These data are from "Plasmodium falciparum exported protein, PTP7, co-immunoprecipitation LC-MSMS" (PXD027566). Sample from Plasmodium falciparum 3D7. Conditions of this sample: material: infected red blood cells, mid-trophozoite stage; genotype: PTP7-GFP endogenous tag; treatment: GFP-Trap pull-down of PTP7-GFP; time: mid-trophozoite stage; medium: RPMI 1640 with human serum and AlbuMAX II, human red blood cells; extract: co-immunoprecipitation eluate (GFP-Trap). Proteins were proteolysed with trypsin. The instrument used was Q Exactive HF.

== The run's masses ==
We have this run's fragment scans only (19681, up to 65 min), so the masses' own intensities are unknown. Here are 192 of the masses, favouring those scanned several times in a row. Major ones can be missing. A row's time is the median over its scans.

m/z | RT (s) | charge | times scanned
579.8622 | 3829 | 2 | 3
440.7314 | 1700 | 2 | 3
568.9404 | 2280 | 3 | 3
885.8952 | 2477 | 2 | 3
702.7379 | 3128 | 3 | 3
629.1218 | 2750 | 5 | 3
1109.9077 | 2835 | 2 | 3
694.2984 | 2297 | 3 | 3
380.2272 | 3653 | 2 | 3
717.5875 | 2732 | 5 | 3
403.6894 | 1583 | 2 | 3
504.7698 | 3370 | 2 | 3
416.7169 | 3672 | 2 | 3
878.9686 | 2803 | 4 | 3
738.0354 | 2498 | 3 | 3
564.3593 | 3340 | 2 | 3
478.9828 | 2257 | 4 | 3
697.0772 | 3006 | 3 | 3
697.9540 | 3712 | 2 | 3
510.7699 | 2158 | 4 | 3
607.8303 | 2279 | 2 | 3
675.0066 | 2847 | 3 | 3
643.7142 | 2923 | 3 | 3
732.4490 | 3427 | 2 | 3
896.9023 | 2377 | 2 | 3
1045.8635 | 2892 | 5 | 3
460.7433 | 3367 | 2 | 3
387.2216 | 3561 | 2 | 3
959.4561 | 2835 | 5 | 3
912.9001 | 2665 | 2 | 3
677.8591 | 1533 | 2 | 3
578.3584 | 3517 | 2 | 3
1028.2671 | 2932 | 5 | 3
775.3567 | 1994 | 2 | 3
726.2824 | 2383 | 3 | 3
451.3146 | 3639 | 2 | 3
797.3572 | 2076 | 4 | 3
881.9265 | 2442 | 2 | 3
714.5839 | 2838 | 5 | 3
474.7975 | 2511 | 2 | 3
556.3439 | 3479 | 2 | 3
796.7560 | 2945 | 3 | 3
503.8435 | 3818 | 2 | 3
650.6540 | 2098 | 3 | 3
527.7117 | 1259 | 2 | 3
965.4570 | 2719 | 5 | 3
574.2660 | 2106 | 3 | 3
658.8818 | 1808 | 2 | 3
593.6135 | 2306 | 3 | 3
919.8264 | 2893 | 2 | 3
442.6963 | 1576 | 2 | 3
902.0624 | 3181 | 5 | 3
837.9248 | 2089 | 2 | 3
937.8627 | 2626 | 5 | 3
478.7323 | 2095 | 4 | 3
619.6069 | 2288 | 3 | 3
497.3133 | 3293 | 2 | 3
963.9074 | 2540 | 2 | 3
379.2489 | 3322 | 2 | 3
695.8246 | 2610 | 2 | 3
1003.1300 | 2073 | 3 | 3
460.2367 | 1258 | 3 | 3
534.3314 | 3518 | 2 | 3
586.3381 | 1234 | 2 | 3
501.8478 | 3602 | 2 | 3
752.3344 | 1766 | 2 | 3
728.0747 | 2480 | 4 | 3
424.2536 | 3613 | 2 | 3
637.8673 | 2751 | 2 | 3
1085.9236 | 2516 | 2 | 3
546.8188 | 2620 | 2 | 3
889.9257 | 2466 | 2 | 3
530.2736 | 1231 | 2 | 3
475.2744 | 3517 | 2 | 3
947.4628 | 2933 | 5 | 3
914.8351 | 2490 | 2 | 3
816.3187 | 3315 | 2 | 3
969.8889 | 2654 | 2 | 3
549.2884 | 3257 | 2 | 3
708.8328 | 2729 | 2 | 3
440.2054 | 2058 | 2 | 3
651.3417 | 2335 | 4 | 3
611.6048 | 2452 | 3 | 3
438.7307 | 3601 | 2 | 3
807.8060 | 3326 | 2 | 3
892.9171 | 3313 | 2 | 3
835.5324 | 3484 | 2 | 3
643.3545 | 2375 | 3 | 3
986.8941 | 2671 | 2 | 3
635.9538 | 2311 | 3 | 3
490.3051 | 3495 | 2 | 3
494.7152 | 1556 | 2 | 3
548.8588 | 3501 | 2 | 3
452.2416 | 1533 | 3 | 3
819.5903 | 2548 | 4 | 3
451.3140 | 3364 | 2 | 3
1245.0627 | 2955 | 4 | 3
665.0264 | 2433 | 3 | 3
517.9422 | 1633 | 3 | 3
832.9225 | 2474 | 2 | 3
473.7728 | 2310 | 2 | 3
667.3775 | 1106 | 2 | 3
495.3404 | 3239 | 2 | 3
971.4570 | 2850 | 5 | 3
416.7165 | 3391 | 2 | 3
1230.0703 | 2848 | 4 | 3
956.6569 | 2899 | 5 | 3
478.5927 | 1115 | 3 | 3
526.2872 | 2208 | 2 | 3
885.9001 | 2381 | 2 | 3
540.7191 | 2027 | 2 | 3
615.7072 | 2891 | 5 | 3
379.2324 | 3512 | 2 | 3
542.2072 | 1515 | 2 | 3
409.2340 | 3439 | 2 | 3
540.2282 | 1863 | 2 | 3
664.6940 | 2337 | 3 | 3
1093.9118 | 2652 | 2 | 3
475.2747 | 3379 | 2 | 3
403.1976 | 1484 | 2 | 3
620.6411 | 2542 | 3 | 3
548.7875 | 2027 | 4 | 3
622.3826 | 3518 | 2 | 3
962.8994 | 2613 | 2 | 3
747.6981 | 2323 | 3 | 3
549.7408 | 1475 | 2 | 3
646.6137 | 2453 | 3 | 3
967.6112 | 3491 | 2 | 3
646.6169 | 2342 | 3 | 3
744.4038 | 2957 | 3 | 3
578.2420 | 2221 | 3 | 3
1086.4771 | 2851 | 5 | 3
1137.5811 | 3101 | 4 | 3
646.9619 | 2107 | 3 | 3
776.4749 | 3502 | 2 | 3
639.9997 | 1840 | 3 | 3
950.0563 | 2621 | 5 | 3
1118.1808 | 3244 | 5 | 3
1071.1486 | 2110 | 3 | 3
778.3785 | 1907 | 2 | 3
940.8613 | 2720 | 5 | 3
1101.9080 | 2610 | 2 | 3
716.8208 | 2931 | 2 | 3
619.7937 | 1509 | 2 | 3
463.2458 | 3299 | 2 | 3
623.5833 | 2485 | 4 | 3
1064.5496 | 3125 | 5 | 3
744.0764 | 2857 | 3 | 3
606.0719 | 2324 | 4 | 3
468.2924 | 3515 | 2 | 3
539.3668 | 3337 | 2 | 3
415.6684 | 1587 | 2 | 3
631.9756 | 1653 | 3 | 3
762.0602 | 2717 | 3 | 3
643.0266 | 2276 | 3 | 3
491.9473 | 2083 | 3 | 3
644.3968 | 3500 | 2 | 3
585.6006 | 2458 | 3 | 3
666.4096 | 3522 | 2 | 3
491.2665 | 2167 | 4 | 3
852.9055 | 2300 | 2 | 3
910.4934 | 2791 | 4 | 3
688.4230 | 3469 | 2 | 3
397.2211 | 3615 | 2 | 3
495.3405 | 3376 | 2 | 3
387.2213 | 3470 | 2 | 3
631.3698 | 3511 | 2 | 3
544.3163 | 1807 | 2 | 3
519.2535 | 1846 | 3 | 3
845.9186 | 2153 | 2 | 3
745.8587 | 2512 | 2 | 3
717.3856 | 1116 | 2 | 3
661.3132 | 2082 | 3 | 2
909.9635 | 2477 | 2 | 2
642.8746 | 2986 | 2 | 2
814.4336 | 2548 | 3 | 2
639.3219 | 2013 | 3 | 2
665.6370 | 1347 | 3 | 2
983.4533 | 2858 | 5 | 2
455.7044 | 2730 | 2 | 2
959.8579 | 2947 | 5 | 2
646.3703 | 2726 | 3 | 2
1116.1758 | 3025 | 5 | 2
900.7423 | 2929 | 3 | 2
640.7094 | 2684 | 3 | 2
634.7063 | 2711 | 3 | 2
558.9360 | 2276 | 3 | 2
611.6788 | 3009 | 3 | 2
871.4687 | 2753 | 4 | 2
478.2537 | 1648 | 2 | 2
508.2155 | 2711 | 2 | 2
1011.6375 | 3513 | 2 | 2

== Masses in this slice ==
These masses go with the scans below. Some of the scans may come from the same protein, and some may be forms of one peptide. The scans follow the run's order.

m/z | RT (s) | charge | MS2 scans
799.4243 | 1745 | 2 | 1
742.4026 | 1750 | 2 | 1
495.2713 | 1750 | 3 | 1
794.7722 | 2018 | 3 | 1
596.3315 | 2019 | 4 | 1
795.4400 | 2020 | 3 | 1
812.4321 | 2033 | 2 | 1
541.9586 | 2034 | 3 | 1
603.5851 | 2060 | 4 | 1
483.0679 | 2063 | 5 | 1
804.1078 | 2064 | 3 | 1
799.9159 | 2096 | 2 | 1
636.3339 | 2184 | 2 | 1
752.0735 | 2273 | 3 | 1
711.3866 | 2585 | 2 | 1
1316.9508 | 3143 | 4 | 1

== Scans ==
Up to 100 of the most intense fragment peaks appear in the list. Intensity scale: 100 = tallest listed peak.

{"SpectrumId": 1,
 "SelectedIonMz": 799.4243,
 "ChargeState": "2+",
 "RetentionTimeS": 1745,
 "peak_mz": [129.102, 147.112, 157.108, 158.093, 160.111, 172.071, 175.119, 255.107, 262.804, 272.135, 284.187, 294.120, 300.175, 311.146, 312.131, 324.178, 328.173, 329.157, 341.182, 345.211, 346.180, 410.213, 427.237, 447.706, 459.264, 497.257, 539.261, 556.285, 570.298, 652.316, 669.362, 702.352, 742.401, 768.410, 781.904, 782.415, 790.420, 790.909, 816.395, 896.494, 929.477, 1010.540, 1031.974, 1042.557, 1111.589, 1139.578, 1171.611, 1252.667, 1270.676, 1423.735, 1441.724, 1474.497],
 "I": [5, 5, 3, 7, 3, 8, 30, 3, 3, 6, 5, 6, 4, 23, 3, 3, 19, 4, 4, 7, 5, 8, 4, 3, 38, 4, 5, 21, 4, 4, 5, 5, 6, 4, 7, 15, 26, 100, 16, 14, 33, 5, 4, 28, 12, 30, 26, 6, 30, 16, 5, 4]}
Suggested sequence: NGRVEILNNELGNR (0.99)
Annotated peaks:
  175.119 y1
  346.180 y3
  459.264 y4
  702.352 y6
  816.395 y7
  929.477 y8
  1042.557 y9
  1171.611 y10
  1270.676 y11
  742.401 y13²⁺
  172.071 b2
  328.173 b3
  427.237 b4
  556.285 b5
  669.362 b6
  896.494 b8
  1010.540 b9
  1139.578 b10
  570.298 b10²⁺
  1252.667 b11
  1423.735 b13
  157.108 y1-H2O
  158.093 y1-NH3
  272.135 y2-NH3
  329.157 y3-NH3
  311.146 b3-NH3
  410.213 b4-NH3
  539.261 b5-NH3
  497.257 b9-NH3²⁺
  300.175 a3
  1111.589 a10
  790.420 prec-H2O²⁺
  790.909 prec-NH3²⁺

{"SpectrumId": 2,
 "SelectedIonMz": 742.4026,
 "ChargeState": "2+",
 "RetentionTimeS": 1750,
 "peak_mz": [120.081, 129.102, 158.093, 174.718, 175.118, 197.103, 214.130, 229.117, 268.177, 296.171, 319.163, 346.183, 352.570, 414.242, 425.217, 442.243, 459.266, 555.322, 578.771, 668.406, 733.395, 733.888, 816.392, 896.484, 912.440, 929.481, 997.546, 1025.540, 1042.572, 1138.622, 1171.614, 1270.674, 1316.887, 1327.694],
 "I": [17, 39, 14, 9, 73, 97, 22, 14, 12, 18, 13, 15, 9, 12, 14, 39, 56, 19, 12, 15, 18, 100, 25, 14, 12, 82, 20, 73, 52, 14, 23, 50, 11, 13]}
Against scan 1, this peptide measures about 114.04 Da lighter. The peaks in common include scan 1's y1, y3, y4, y7, y8, y9, y10 and y11. Shifted by that mass: that scan's b3 to 214.130 (b2 here), b5 to 442.243 (b4 here), b6 to 555.322 (b5 here), b9 to 896.484 (b8 here), b10 to 1025.540 (b9 here).
Suggested sequence: GRVEILNNELGNR (0.99)
Annotated peaks:
  175.118 y1
  346.183 y3
  459.266 y4
  816.392 y7
  929.481 y8
  1042.572 y9
  1171.614 y10
  1270.674 y11
  214.130 b2
  442.243 b4
  555.322 b5
  668.406 b6
  896.484 b8
  1025.540 b9
  1138.622 b10
  158.093 y1-NH3
  912.440 y8-NH3
  197.103 b2-NH3
  296.171 b3-NH3
  425.217 b4-NH3
  997.546 a9
  733.395 prec-H2O²⁺
  733.888 prec-NH3²⁺
  229.117 int. VE

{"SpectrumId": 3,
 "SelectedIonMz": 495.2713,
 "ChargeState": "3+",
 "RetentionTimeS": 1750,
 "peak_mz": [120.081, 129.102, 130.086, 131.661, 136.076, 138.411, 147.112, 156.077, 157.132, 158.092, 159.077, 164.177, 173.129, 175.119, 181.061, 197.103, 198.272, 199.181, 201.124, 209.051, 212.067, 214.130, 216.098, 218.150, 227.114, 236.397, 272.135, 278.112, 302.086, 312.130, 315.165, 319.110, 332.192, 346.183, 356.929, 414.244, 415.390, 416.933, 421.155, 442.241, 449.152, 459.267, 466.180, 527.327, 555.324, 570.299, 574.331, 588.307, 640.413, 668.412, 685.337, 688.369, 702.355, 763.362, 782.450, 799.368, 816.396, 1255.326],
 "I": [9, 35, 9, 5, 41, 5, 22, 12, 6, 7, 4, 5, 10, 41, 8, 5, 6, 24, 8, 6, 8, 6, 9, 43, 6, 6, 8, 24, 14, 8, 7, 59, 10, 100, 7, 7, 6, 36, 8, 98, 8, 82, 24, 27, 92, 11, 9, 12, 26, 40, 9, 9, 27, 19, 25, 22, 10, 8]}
The same neutral mass as scan 2, in a different charge state and at about the same time. Recurring here: scan 2's b2, b4, b5, b6, y1, y3, y4 and y7.
Suggested sequence: GRVEILNNELGNR (0.99)
Annotated peaks:
  175.119 y1
  346.183 y3
  459.267 y4
  588.307 y5
  702.355 y6
  816.396 y7
  214.130 b2
  442.241 b4
  555.324 b5
  668.412 b6
  782.450 b7
  158.092 y1-NH3
  272.135 y2-NH3
  570.299 y5-H2O
  799.368 y7-NH3
  197.103 b2-NH3
  414.244 a4
  527.327 a5
  640.413 a6

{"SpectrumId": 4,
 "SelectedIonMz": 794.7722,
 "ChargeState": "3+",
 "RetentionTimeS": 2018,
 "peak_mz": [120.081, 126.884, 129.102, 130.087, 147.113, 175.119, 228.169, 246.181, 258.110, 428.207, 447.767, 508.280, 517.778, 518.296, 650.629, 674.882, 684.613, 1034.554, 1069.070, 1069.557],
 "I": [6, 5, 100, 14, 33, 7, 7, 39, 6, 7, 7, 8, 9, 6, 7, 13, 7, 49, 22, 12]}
Suggested sequence: KVGEAAKLEATLHPTQTVFDVK (0.60)
Annotated peaks:
  147.113 y1
  246.181 y2
  508.280 y4
  1034.554 y9
  517.778 y9²⁺
  228.169 b2
  674.882 b13²⁺
  1069.070 b20²⁺
  129.102 y1-H2O
  130.087 y1-NH3
  1069.557 y20-NH3²⁺
  258.110 int. GEA
  120.081 imm F

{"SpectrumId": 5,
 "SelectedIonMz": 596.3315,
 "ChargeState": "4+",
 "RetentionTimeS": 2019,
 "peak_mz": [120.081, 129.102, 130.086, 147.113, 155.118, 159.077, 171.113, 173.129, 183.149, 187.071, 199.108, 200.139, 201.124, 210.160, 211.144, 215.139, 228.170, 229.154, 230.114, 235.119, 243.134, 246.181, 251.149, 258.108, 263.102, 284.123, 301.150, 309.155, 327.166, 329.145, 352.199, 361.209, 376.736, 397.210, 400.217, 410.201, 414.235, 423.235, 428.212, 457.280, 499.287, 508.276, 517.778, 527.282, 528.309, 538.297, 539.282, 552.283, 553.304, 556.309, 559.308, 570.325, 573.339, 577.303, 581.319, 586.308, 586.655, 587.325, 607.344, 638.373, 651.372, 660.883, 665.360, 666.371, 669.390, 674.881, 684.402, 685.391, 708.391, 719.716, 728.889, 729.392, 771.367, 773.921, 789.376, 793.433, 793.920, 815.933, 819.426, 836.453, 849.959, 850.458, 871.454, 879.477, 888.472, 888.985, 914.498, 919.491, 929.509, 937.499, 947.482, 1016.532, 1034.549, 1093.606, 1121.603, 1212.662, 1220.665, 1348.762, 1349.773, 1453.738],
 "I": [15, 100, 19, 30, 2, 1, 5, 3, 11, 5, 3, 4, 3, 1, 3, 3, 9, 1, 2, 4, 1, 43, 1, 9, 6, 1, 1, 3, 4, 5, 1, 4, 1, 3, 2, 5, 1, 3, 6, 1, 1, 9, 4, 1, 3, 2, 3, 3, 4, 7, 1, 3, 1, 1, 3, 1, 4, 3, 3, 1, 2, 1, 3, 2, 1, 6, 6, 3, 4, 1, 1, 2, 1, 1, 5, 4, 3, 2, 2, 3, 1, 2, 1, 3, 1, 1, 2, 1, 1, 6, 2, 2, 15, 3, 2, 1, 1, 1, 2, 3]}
Suggested sequence: KVGEAAKLEATLHPTQTVFDVK (0.99)
Annotated peaks:
  147.113 y1
  246.181 y2
  361.209 y3
  508.276 y4
  607.344 y5
  708.391 y6
  836.453 y7
  937.499 y8
  1034.549 y9
  517.778 y9²⁺
  586.308 y10²⁺
  728.889 y13²⁺
  849.959 y15²⁺
  228.170 b2
  414.235 b4
  556.309 b6
  684.402 b7
  499.287 b10²⁺
  1348.762 b13
  674.881 b13²⁺
  129.102 y1-H2O
  130.086 y1-NH3
  229.154 y2-NH3
  819.426 y7-NH3
  919.491 y8-H2O
  1016.532 y9-H2O
  577.303 y10-H2O²⁺
  210.160 b2-H2O
  211.144 b2-NH3
  397.210 b4-NH3
  199.108 b4-NH3²⁺
  538.297 b6-H2O
  539.282 b6-NH3
  666.371 b13-NH3²⁺
  879.477 b17-H2O²⁺
  929.509 b18-NH3²⁺
  528.309 a6
  159.077 int. GE-CO
  173.129 int. TV-CO
  187.071 int. GE
  200.139 int. AK
  201.124 int. TV
  215.139 int. TL
  230.114 int. TQ
  235.119 int. HP
  243.134 int. LE
  251.149 int. LH
  258.108 int. GEA
  263.102 int. FD
  309.155 int. PTQ-H2O
  327.166 int. PTQ
  329.145 int. GEAA
  352.199 int. TLH
  400.217 int. EAAK
  423.235 int. ATLH
  428.212 int. PTQT
  527.282 int. PTQTV
  120.081 imm F
  850.458 y15²⁺ 13C

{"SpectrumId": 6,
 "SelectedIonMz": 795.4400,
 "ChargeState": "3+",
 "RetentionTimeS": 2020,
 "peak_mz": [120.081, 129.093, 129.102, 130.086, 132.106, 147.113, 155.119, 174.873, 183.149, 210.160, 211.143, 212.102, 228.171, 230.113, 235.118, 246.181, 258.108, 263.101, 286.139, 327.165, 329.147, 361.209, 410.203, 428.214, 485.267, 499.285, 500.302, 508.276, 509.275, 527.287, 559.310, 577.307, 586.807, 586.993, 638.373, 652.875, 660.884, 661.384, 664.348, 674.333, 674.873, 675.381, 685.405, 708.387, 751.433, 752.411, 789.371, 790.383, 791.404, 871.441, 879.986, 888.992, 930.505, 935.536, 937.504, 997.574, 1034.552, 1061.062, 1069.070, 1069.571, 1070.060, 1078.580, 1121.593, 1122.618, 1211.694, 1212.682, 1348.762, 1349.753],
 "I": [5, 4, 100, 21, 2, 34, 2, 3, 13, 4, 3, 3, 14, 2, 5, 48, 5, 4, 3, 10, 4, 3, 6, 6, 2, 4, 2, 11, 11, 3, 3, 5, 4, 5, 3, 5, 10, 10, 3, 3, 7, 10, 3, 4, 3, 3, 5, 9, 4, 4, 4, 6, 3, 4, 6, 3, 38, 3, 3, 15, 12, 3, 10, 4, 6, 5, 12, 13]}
Suggested sequence: KVGEAAKLEATLHPTQTVFDVK as its M+2 isotope (0.99)
Annotated peaks:
  147.113 y1
  246.181 y2
  361.209 y3
  508.276 y4
  708.387 y6
  937.504 y8
  1034.552 y9
  228.171 b2
  485.267 b5
  997.574 b10
  499.285 b10²⁺
  1211.694 b12
  1348.762 b13
  674.873 b13²⁺
  1069.070 b20²⁺
  129.102 y1-H2O
  130.086 y1-NH3
  509.275 y9-NH3²⁺
  577.307 y10-H2O²⁺
  1069.571 y20-NH3²⁺
  210.160 b2-H2O
  211.143 b2-NH3
  879.986 b17-NH3²⁺
  212.102 int. TQ-H2O
  230.113 int. TQ
  235.118 int. HP
  258.108 int. GEA
  263.101 int. FD
  286.139 int. VGE
  327.165 int. PTQ
  329.147 int. GEAA
  428.214 int. PTQT
  120.081 imm F
  675.381 b13²⁺ 13C

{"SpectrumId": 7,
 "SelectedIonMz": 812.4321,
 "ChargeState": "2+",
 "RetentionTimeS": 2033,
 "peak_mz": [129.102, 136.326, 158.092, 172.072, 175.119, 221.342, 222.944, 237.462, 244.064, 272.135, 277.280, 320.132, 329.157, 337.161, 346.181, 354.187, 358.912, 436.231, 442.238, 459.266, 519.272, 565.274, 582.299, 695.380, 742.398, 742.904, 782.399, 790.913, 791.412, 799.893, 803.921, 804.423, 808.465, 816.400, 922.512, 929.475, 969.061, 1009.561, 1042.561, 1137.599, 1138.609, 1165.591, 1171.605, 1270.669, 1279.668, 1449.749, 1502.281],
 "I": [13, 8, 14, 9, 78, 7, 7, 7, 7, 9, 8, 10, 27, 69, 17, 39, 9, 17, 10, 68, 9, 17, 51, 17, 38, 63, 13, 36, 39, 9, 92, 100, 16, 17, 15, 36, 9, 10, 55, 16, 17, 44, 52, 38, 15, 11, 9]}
Compared with scan 1, the neutral mass is about 26.02 Da heavier. Recurring here: scan 1's y3, y4, y7, y8, y9, y10, y11 and y13²⁺. Moved by the same mass: scan 1's b3 to 354.187, b5 to 582.299, b6 to 695.380, b8 to 922.512, b10 to 1165.591.
Suggested sequence: (+26.02)-NGRVEILNNELGNR (0.90)
Annotated peaks:
  175.119 y1
  346.181 y3
  459.266 y4
  816.400 y7
  929.475 y8
  1042.561 y9
  1171.605 y10
  1270.669 y11
  742.398 y13²⁺
  354.187 b3
  582.299 b5
  695.380 b6
  808.465 b7
  922.512 b8
  1165.591 b10
  1449.749 b13
  158.092 y1-NH3
  272.135 y2-NH3
  329.157 y3-NH3
  442.238 y4-NH3
  337.161 b3-NH3
  436.231 b4-NH3
  565.274 b5-NH3
  1137.599 a10
  803.921 prec-NH3²⁺
  172.072 int. GN
  742.904 y13²⁺ 13C
  804.423 prec-NH3²⁺ 13C
  1138.609 a10 13C

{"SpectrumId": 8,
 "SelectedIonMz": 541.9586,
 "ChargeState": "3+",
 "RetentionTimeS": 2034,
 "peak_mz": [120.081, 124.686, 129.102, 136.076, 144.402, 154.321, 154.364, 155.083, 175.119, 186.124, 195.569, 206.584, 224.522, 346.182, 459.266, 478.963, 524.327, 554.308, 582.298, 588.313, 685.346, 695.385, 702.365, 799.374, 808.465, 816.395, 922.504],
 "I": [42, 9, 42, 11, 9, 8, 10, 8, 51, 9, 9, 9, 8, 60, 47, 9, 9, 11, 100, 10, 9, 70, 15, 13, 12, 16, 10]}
Same neutral mass as scan 7, in a different charge state and at about the same time. Recurring here: scan 7's b5, b6, b7, b8, y1, y3, y4 and y7.
Suggested sequence: (+26.02)-NGRVEILNNELGNR (0.80)
Annotated peaks:
  175.119 y1
  346.182 y3
  459.266 y4
  588.313 y5
  816.395 y7
  582.298 b5
  695.385 b6
  808.465 b7
  922.504 b8
  799.374 y7-NH3

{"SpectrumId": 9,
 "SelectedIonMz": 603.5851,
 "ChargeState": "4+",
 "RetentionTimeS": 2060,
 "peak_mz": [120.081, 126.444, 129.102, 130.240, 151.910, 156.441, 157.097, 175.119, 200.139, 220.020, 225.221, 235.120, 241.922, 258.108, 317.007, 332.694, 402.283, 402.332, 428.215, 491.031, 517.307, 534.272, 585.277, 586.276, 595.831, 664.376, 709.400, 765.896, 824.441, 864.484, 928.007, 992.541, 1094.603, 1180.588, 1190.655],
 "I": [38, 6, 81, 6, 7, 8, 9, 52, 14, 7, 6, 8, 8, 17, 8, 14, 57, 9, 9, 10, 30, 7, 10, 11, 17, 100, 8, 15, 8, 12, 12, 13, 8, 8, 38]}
Suggested sequence: VGEAAKLEATLHPTQTVFDVKR as its M+1 isotope (0.99)
Annotated peaks:
  175.119 y1
  402.283 y3
  517.307 y4
  664.376 y5
  332.694 y5²⁺
  864.484 y7
  992.541 y8
  1190.655 y10
  595.831 y10²⁺
  928.007 y16²⁺
  157.097 b2
  428.215 b5
  824.441 b16²⁺
  129.102 a2
  200.139 int. AK
  235.120 int. HP
  258.108 int. GEA
  120.081 imm F

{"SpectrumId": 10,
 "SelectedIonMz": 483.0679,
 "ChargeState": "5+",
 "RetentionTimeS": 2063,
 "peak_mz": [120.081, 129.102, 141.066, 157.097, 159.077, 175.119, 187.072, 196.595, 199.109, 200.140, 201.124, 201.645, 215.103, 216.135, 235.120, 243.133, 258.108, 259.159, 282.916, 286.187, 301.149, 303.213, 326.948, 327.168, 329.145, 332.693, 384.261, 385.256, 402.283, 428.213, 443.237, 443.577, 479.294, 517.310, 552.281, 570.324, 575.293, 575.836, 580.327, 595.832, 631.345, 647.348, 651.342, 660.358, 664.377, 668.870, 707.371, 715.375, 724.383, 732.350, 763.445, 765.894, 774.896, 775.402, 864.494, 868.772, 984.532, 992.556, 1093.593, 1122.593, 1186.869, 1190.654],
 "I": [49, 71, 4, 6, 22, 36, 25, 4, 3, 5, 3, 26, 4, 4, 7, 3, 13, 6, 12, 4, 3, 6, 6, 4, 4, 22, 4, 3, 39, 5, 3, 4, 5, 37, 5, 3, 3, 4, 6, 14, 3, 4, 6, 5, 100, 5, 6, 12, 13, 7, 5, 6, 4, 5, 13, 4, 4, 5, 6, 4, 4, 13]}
Suggested sequence: VGEAAKLEATLHPTQTVFDVKR as its M+1 isotope (0.99)
Annotated peaks:
  175.119 y1
  303.213 y2
  402.283 y3
  201.645 y3²⁺
  517.310 y4
  259.159 y4²⁺
  664.377 y5
  332.693 y5²⁺
  763.445 y6
  864.494 y7
  992.556 y8
  1093.593 y9
  1190.654 y10
  595.832 y10²⁺
  443.237 y11³⁺
  157.097 b2
  428.213 b5
  286.187 y2-NH3
  385.256 y3-NH3
  647.348 y5-NH3
  129.102 a2
  159.077 int. GE-CO
  187.072 int. GE
  199.109 int. PT
  200.140 int. AK
  201.124 int. TV
  215.103 int. DV
  235.120 int. HP
  243.133 int. LE
  258.108 int. GEA
  327.168 int. PTQ
  329.145 int. GEAA
  384.261 int. AAKL
  120.081 imm F

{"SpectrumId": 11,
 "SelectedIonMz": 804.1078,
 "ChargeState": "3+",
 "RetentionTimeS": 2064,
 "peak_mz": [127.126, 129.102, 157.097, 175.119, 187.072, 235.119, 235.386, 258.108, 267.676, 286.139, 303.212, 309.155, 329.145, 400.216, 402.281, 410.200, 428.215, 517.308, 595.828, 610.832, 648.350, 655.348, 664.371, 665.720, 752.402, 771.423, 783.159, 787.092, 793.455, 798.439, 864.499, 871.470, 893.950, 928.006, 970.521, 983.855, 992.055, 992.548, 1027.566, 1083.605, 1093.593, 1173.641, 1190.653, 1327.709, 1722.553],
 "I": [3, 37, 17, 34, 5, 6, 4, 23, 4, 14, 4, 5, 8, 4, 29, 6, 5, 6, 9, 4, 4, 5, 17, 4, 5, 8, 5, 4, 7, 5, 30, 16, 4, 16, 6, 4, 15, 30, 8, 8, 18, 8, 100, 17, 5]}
Suggested sequence: VGEAAKLEATLHPTQTVFDVKR (0.99)
Annotated peaks:
  175.119 y1
  303.212 y2
  402.281 y3
  517.308 y4
  664.371 y5
  864.499 y7
  992.548 y8
  1093.593 y9
  1190.653 y10
  595.828 y10²⁺
  1327.709 y11
  771.423 y13²⁺
  871.470 y15²⁺
  928.006 y16²⁺
  992.055 y17²⁺
  1027.566 y18²⁺
  157.097 b2
  286.139 b3
  428.215 b5
  798.439 b8
  970.521 b10
  1083.605 b11
  610.832 b12²⁺
  1173.641 y10-NH3
  655.348 y11-H2O²⁺
  410.200 b5-H2O
  129.102 a2
  400.216 a5
  187.072 int. GE
  235.119 int. HP
  258.108 int. GEA
  329.145 int. GEAA

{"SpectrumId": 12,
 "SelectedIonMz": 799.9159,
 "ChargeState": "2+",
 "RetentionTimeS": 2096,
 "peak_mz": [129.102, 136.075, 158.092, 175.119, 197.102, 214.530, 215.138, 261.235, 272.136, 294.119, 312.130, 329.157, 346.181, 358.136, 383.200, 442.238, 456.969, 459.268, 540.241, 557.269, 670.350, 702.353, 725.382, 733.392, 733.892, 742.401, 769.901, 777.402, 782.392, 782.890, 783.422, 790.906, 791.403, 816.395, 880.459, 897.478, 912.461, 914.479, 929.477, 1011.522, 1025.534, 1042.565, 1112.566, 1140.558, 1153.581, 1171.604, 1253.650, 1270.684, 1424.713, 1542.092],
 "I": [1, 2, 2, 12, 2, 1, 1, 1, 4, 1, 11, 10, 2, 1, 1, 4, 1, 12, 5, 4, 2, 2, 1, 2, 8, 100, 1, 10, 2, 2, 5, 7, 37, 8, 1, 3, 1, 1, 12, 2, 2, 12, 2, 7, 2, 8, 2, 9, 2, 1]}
Against scan 1, the neutral mass is about 0.98 Da heavier. Recurring here: scan 1's y4, y6, y7, y8, y9, y10, y11 and y13²⁺. Shifted by that mass: scan 1's b3 to 329.157, b5 to 557.269, b6 to 670.350, b8 to 897.478, b9 to 1011.522.
Suggested sequence: N(+0.98)GRVEILNNELGNR (0.99)
Annotated peaks:
  175.119 y1
  346.181 y3
  459.268 y4
  702.353 y6
  816.395 y7
  929.477 y8
  1042.565 y9
  1171.604 y10
  1270.684 y11
  742.401 y13²⁺
  329.157 b3
  557.269 b5
  670.350 b6
  897.478 b8
  1011.522 b9
  1140.558 b10
  1253.650 b11
  1424.713 b13
  158.092 y1-NH3
  272.136 y2-NH3
  442.238 y4-NH3
  912.461 y8-NH3
  1025.534 y9-NH3
  1153.581 y10-H2O
  733.392 y13-H2O²⁺
  733.892 y13-NH3²⁺
  312.130 b3-NH3
  540.241 b5-NH3
  880.459 b8-NH3
  1112.566 a10
  790.906 prec-H2O²⁺
  791.403 prec-NH3²⁺
  358.136 int. NNE

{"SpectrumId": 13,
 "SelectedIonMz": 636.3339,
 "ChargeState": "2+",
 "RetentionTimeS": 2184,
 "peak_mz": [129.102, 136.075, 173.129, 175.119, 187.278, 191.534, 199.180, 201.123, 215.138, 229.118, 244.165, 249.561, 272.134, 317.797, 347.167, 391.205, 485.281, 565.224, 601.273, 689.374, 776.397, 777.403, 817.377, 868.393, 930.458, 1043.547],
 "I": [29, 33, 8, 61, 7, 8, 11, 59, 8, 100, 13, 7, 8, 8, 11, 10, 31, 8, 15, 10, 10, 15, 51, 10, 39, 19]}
Suggested sequence: VEILNNELGN(+0.98)R (0.95)
Annotated peaks:
  175.119 y1
  347.167 y3
  817.377 y7
  930.458 y8
  1043.547 y9
  229.118 b2
  272.134 y2-H2O
  201.123 a2

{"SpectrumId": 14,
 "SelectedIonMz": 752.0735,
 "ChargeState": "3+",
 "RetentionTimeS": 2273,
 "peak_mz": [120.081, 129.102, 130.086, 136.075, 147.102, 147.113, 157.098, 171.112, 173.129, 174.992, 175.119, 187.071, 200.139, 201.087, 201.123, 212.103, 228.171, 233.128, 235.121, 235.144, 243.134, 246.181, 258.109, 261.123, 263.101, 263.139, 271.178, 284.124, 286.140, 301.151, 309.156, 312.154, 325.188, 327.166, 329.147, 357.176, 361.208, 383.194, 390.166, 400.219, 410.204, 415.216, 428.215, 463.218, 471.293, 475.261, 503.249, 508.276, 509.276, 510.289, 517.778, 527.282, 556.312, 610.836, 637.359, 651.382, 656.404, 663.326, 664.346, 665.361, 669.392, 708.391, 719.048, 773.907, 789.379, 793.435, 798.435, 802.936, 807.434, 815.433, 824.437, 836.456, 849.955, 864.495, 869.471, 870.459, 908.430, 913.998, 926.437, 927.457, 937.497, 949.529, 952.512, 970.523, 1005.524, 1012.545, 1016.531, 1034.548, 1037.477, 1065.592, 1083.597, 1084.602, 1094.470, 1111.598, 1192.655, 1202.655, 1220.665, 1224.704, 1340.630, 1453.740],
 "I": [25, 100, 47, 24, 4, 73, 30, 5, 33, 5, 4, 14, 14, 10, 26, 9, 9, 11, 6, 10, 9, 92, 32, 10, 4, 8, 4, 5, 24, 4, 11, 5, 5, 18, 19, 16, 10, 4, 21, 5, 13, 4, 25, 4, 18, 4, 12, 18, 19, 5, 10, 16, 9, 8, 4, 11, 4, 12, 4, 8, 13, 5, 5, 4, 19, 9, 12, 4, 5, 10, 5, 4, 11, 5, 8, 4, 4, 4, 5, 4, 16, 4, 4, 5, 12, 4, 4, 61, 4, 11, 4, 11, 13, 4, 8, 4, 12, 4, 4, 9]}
Compared with scan 5, this peptide measures about 128.10 Da lighter. The peaks in common include that scan's y3, y4, y6, y7, y8, y9, y9²⁺ and y15²⁺. Shifted by that mass, divided by the ion's charge: scan 5's b4 to 286.140 (b3 here), b6 to 428.215 (b5 here), b7 to 556.312 (b6 here), b13 to 1220.665 (b12 here), b13²⁺ to 610.836 (b12²⁺ here).
Suggested sequence: VGEAAKLEATLHPTQTVFDVK (0.99)
Annotated peaks:
  147.113 y1
  246.181 y2
  361.208 y3
  508.276 y4
  708.391 y6
  836.456 y7
  937.497 y8
  1034.548 y9
  517.778 y9²⁺
  849.955 y15²⁺
  913.998 y16²⁺
  949.529 y17²⁺
  719.048 y20³⁺
  157.098 b2
  286.140 b3
  357.176 b4
  428.215 b5
  556.312 b6
  669.392 b7
  798.435 b8
  869.471 b9
  970.523 b10
  1083.597 b11
  1220.665 b12
  610.836 b12²⁺
  773.907 b15²⁺
  824.437 b16²⁺
  130.086 y1-NH3
  228.171 y2-H2O
  1016.531 y9-H2O
  410.204 b5-H2O
  651.382 b7-H2O
  952.512 b10-H2O
  1065.592 b11-H2O
  1202.655 b12-H2O
  815.433 b16-H2O²⁺
  129.102 a2
  400.219 a5
  173.129 int. TV-CO
  187.071 int. GE
  200.139 int. AK
  201.087 int. EA
  201.123 int. TV
  243.134 int. LE
  258.109 int. GEA
  263.101 int. FD
  271.178 int. AAK
  309.156 int. PTQ-H2O
  327.166 int. PTQ
  329.147 int. GEAA
  415.216 int. LEAT
  463.218 int. TVFD
  527.282 int. PTQTV
  120.081 imm F

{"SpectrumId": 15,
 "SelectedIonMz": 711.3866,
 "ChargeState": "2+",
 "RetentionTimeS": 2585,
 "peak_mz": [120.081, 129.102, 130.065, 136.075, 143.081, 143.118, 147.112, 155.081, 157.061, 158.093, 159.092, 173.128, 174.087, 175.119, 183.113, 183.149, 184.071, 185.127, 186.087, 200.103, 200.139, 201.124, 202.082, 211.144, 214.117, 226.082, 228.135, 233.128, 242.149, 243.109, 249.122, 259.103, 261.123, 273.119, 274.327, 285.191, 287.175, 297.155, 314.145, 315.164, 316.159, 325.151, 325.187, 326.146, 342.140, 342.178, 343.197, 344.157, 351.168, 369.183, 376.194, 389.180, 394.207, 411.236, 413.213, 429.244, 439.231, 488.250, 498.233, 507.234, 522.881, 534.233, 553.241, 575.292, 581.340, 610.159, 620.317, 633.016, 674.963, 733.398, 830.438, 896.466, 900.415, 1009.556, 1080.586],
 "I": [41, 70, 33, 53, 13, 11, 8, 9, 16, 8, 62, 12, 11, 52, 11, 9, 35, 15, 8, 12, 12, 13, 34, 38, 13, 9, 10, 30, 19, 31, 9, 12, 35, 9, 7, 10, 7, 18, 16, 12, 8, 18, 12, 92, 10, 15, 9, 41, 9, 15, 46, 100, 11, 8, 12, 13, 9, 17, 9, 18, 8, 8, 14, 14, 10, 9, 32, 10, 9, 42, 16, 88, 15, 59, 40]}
Suggested sequence: VNQAIYLICTGAR (0.90)
Annotated peaks:
  175.119 y1
  507.234 y5
  620.317 y6
  733.398 y7
  896.466 y8
  1009.556 y9
  1080.586 y10
  214.117 b2
  342.178 b3
  413.213 b4
  158.093 y1-NH3
  325.151 b3-NH3
  314.145 int. NQA
  136.075 imm Y

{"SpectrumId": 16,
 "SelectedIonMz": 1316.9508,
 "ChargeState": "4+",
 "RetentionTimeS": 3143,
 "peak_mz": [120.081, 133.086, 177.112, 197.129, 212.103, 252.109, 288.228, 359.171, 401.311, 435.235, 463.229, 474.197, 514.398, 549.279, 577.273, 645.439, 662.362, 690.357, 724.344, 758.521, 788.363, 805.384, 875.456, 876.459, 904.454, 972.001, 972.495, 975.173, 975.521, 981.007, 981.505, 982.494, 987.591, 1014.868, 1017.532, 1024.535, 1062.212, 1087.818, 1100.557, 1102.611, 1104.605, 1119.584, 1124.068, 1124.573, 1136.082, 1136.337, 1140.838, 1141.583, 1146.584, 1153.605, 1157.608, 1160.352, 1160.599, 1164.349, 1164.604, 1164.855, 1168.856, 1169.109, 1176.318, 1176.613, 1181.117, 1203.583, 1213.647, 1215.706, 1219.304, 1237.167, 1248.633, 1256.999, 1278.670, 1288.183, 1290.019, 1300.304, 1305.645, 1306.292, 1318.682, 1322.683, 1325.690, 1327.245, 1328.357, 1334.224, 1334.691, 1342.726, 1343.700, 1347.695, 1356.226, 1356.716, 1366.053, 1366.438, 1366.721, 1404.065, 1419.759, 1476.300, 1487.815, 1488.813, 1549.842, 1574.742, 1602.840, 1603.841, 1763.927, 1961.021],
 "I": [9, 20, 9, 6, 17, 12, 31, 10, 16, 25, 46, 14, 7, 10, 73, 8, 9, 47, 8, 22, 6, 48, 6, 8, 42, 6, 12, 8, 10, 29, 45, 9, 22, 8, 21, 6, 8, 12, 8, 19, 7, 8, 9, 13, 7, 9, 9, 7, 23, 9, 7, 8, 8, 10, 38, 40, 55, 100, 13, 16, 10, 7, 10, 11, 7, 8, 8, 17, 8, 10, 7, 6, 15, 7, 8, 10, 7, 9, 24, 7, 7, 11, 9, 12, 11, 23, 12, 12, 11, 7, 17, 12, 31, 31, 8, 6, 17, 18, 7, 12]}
Suggested sequence: none found

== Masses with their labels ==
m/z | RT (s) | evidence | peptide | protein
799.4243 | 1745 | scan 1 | NGRVEILNNELGNR | Endoplasmic reticulum chaperone BIP (Q8I2X4)
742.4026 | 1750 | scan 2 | GRVEILNNELGNR | Endoplasmic reticulum chaperone BIP (Q8I2X4)
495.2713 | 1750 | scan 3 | GRVEILNNELGNR | Endoplasmic reticulum chaperone BIP (Q8I2X4)
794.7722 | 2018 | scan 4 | KVGEAAKLEATLHPTQTVFDVK (uncertain) | Endoplasmic reticulum chaperone BIP (Q8I2X4), if the peptide is right
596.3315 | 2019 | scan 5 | KVGEAAKLEATLHPTQTVFDVK | Endoplasmic reticulum chaperone BIP (Q8I2X4)
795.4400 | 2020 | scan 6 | KVGEAAKLEATLHPTQTVFDVK as its M+2 isotope | Endoplasmic reticulum chaperone BIP (Q8I2X4)
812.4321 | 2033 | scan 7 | (+26.02)-NGRVEILNNELGNR | Endoplasmic reticulum chaperone BIP (Q8I2X4)
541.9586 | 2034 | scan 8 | (+26.02)-NGRVEILNNELGNR (uncertain) | Endoplasmic reticulum chaperone BIP (Q8I2X4), if the peptide is right
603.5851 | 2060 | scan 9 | VGEAAKLEATLHPTQTVFDVKR as its M+1 isotope | Endoplasmic reticulum chaperone BIP (Q8I2X4)
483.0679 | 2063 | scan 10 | VGEAAKLEATLHPTQTVFDVKR as its M+1 isotope | Endoplasmic reticulum chaperone BIP (Q8I2X4)
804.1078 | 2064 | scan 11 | VGEAAKLEATLHPTQTVFDVKR | Endoplasmic reticulum chaperone BIP (Q8I2X4)
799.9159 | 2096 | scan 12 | N(+0.98)GRVEILNNELGNR | Endoplasmic reticulum chaperone BIP (Q8I2X4)
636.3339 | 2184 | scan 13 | VEILNNELGN(+0.98)R | Endoplasmic reticulum chaperone BIP (Q8I2X4)
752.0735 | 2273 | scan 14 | VGEAAKLEATLHPTQTVFDVK | Endoplasmic reticulum chaperone BIP (Q8I2X4)
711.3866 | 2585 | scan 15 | VNQAIYLICTGAR | 40S ribosomal protein S5, putative (Q8IBN5)
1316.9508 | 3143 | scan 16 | unknown | -

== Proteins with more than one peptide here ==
- Scans 1, 2, 3, 5, 6, 7, 9, 10, 11, 12, 13 and 14: 6 peptides of Endoplasmic reticulum chaperone BIP (PF3D7_0917900, Q8I2X4). These scans cover residues 47-60 and 74-96 of its 652 residues. Scans 4 and 8 may belong here too.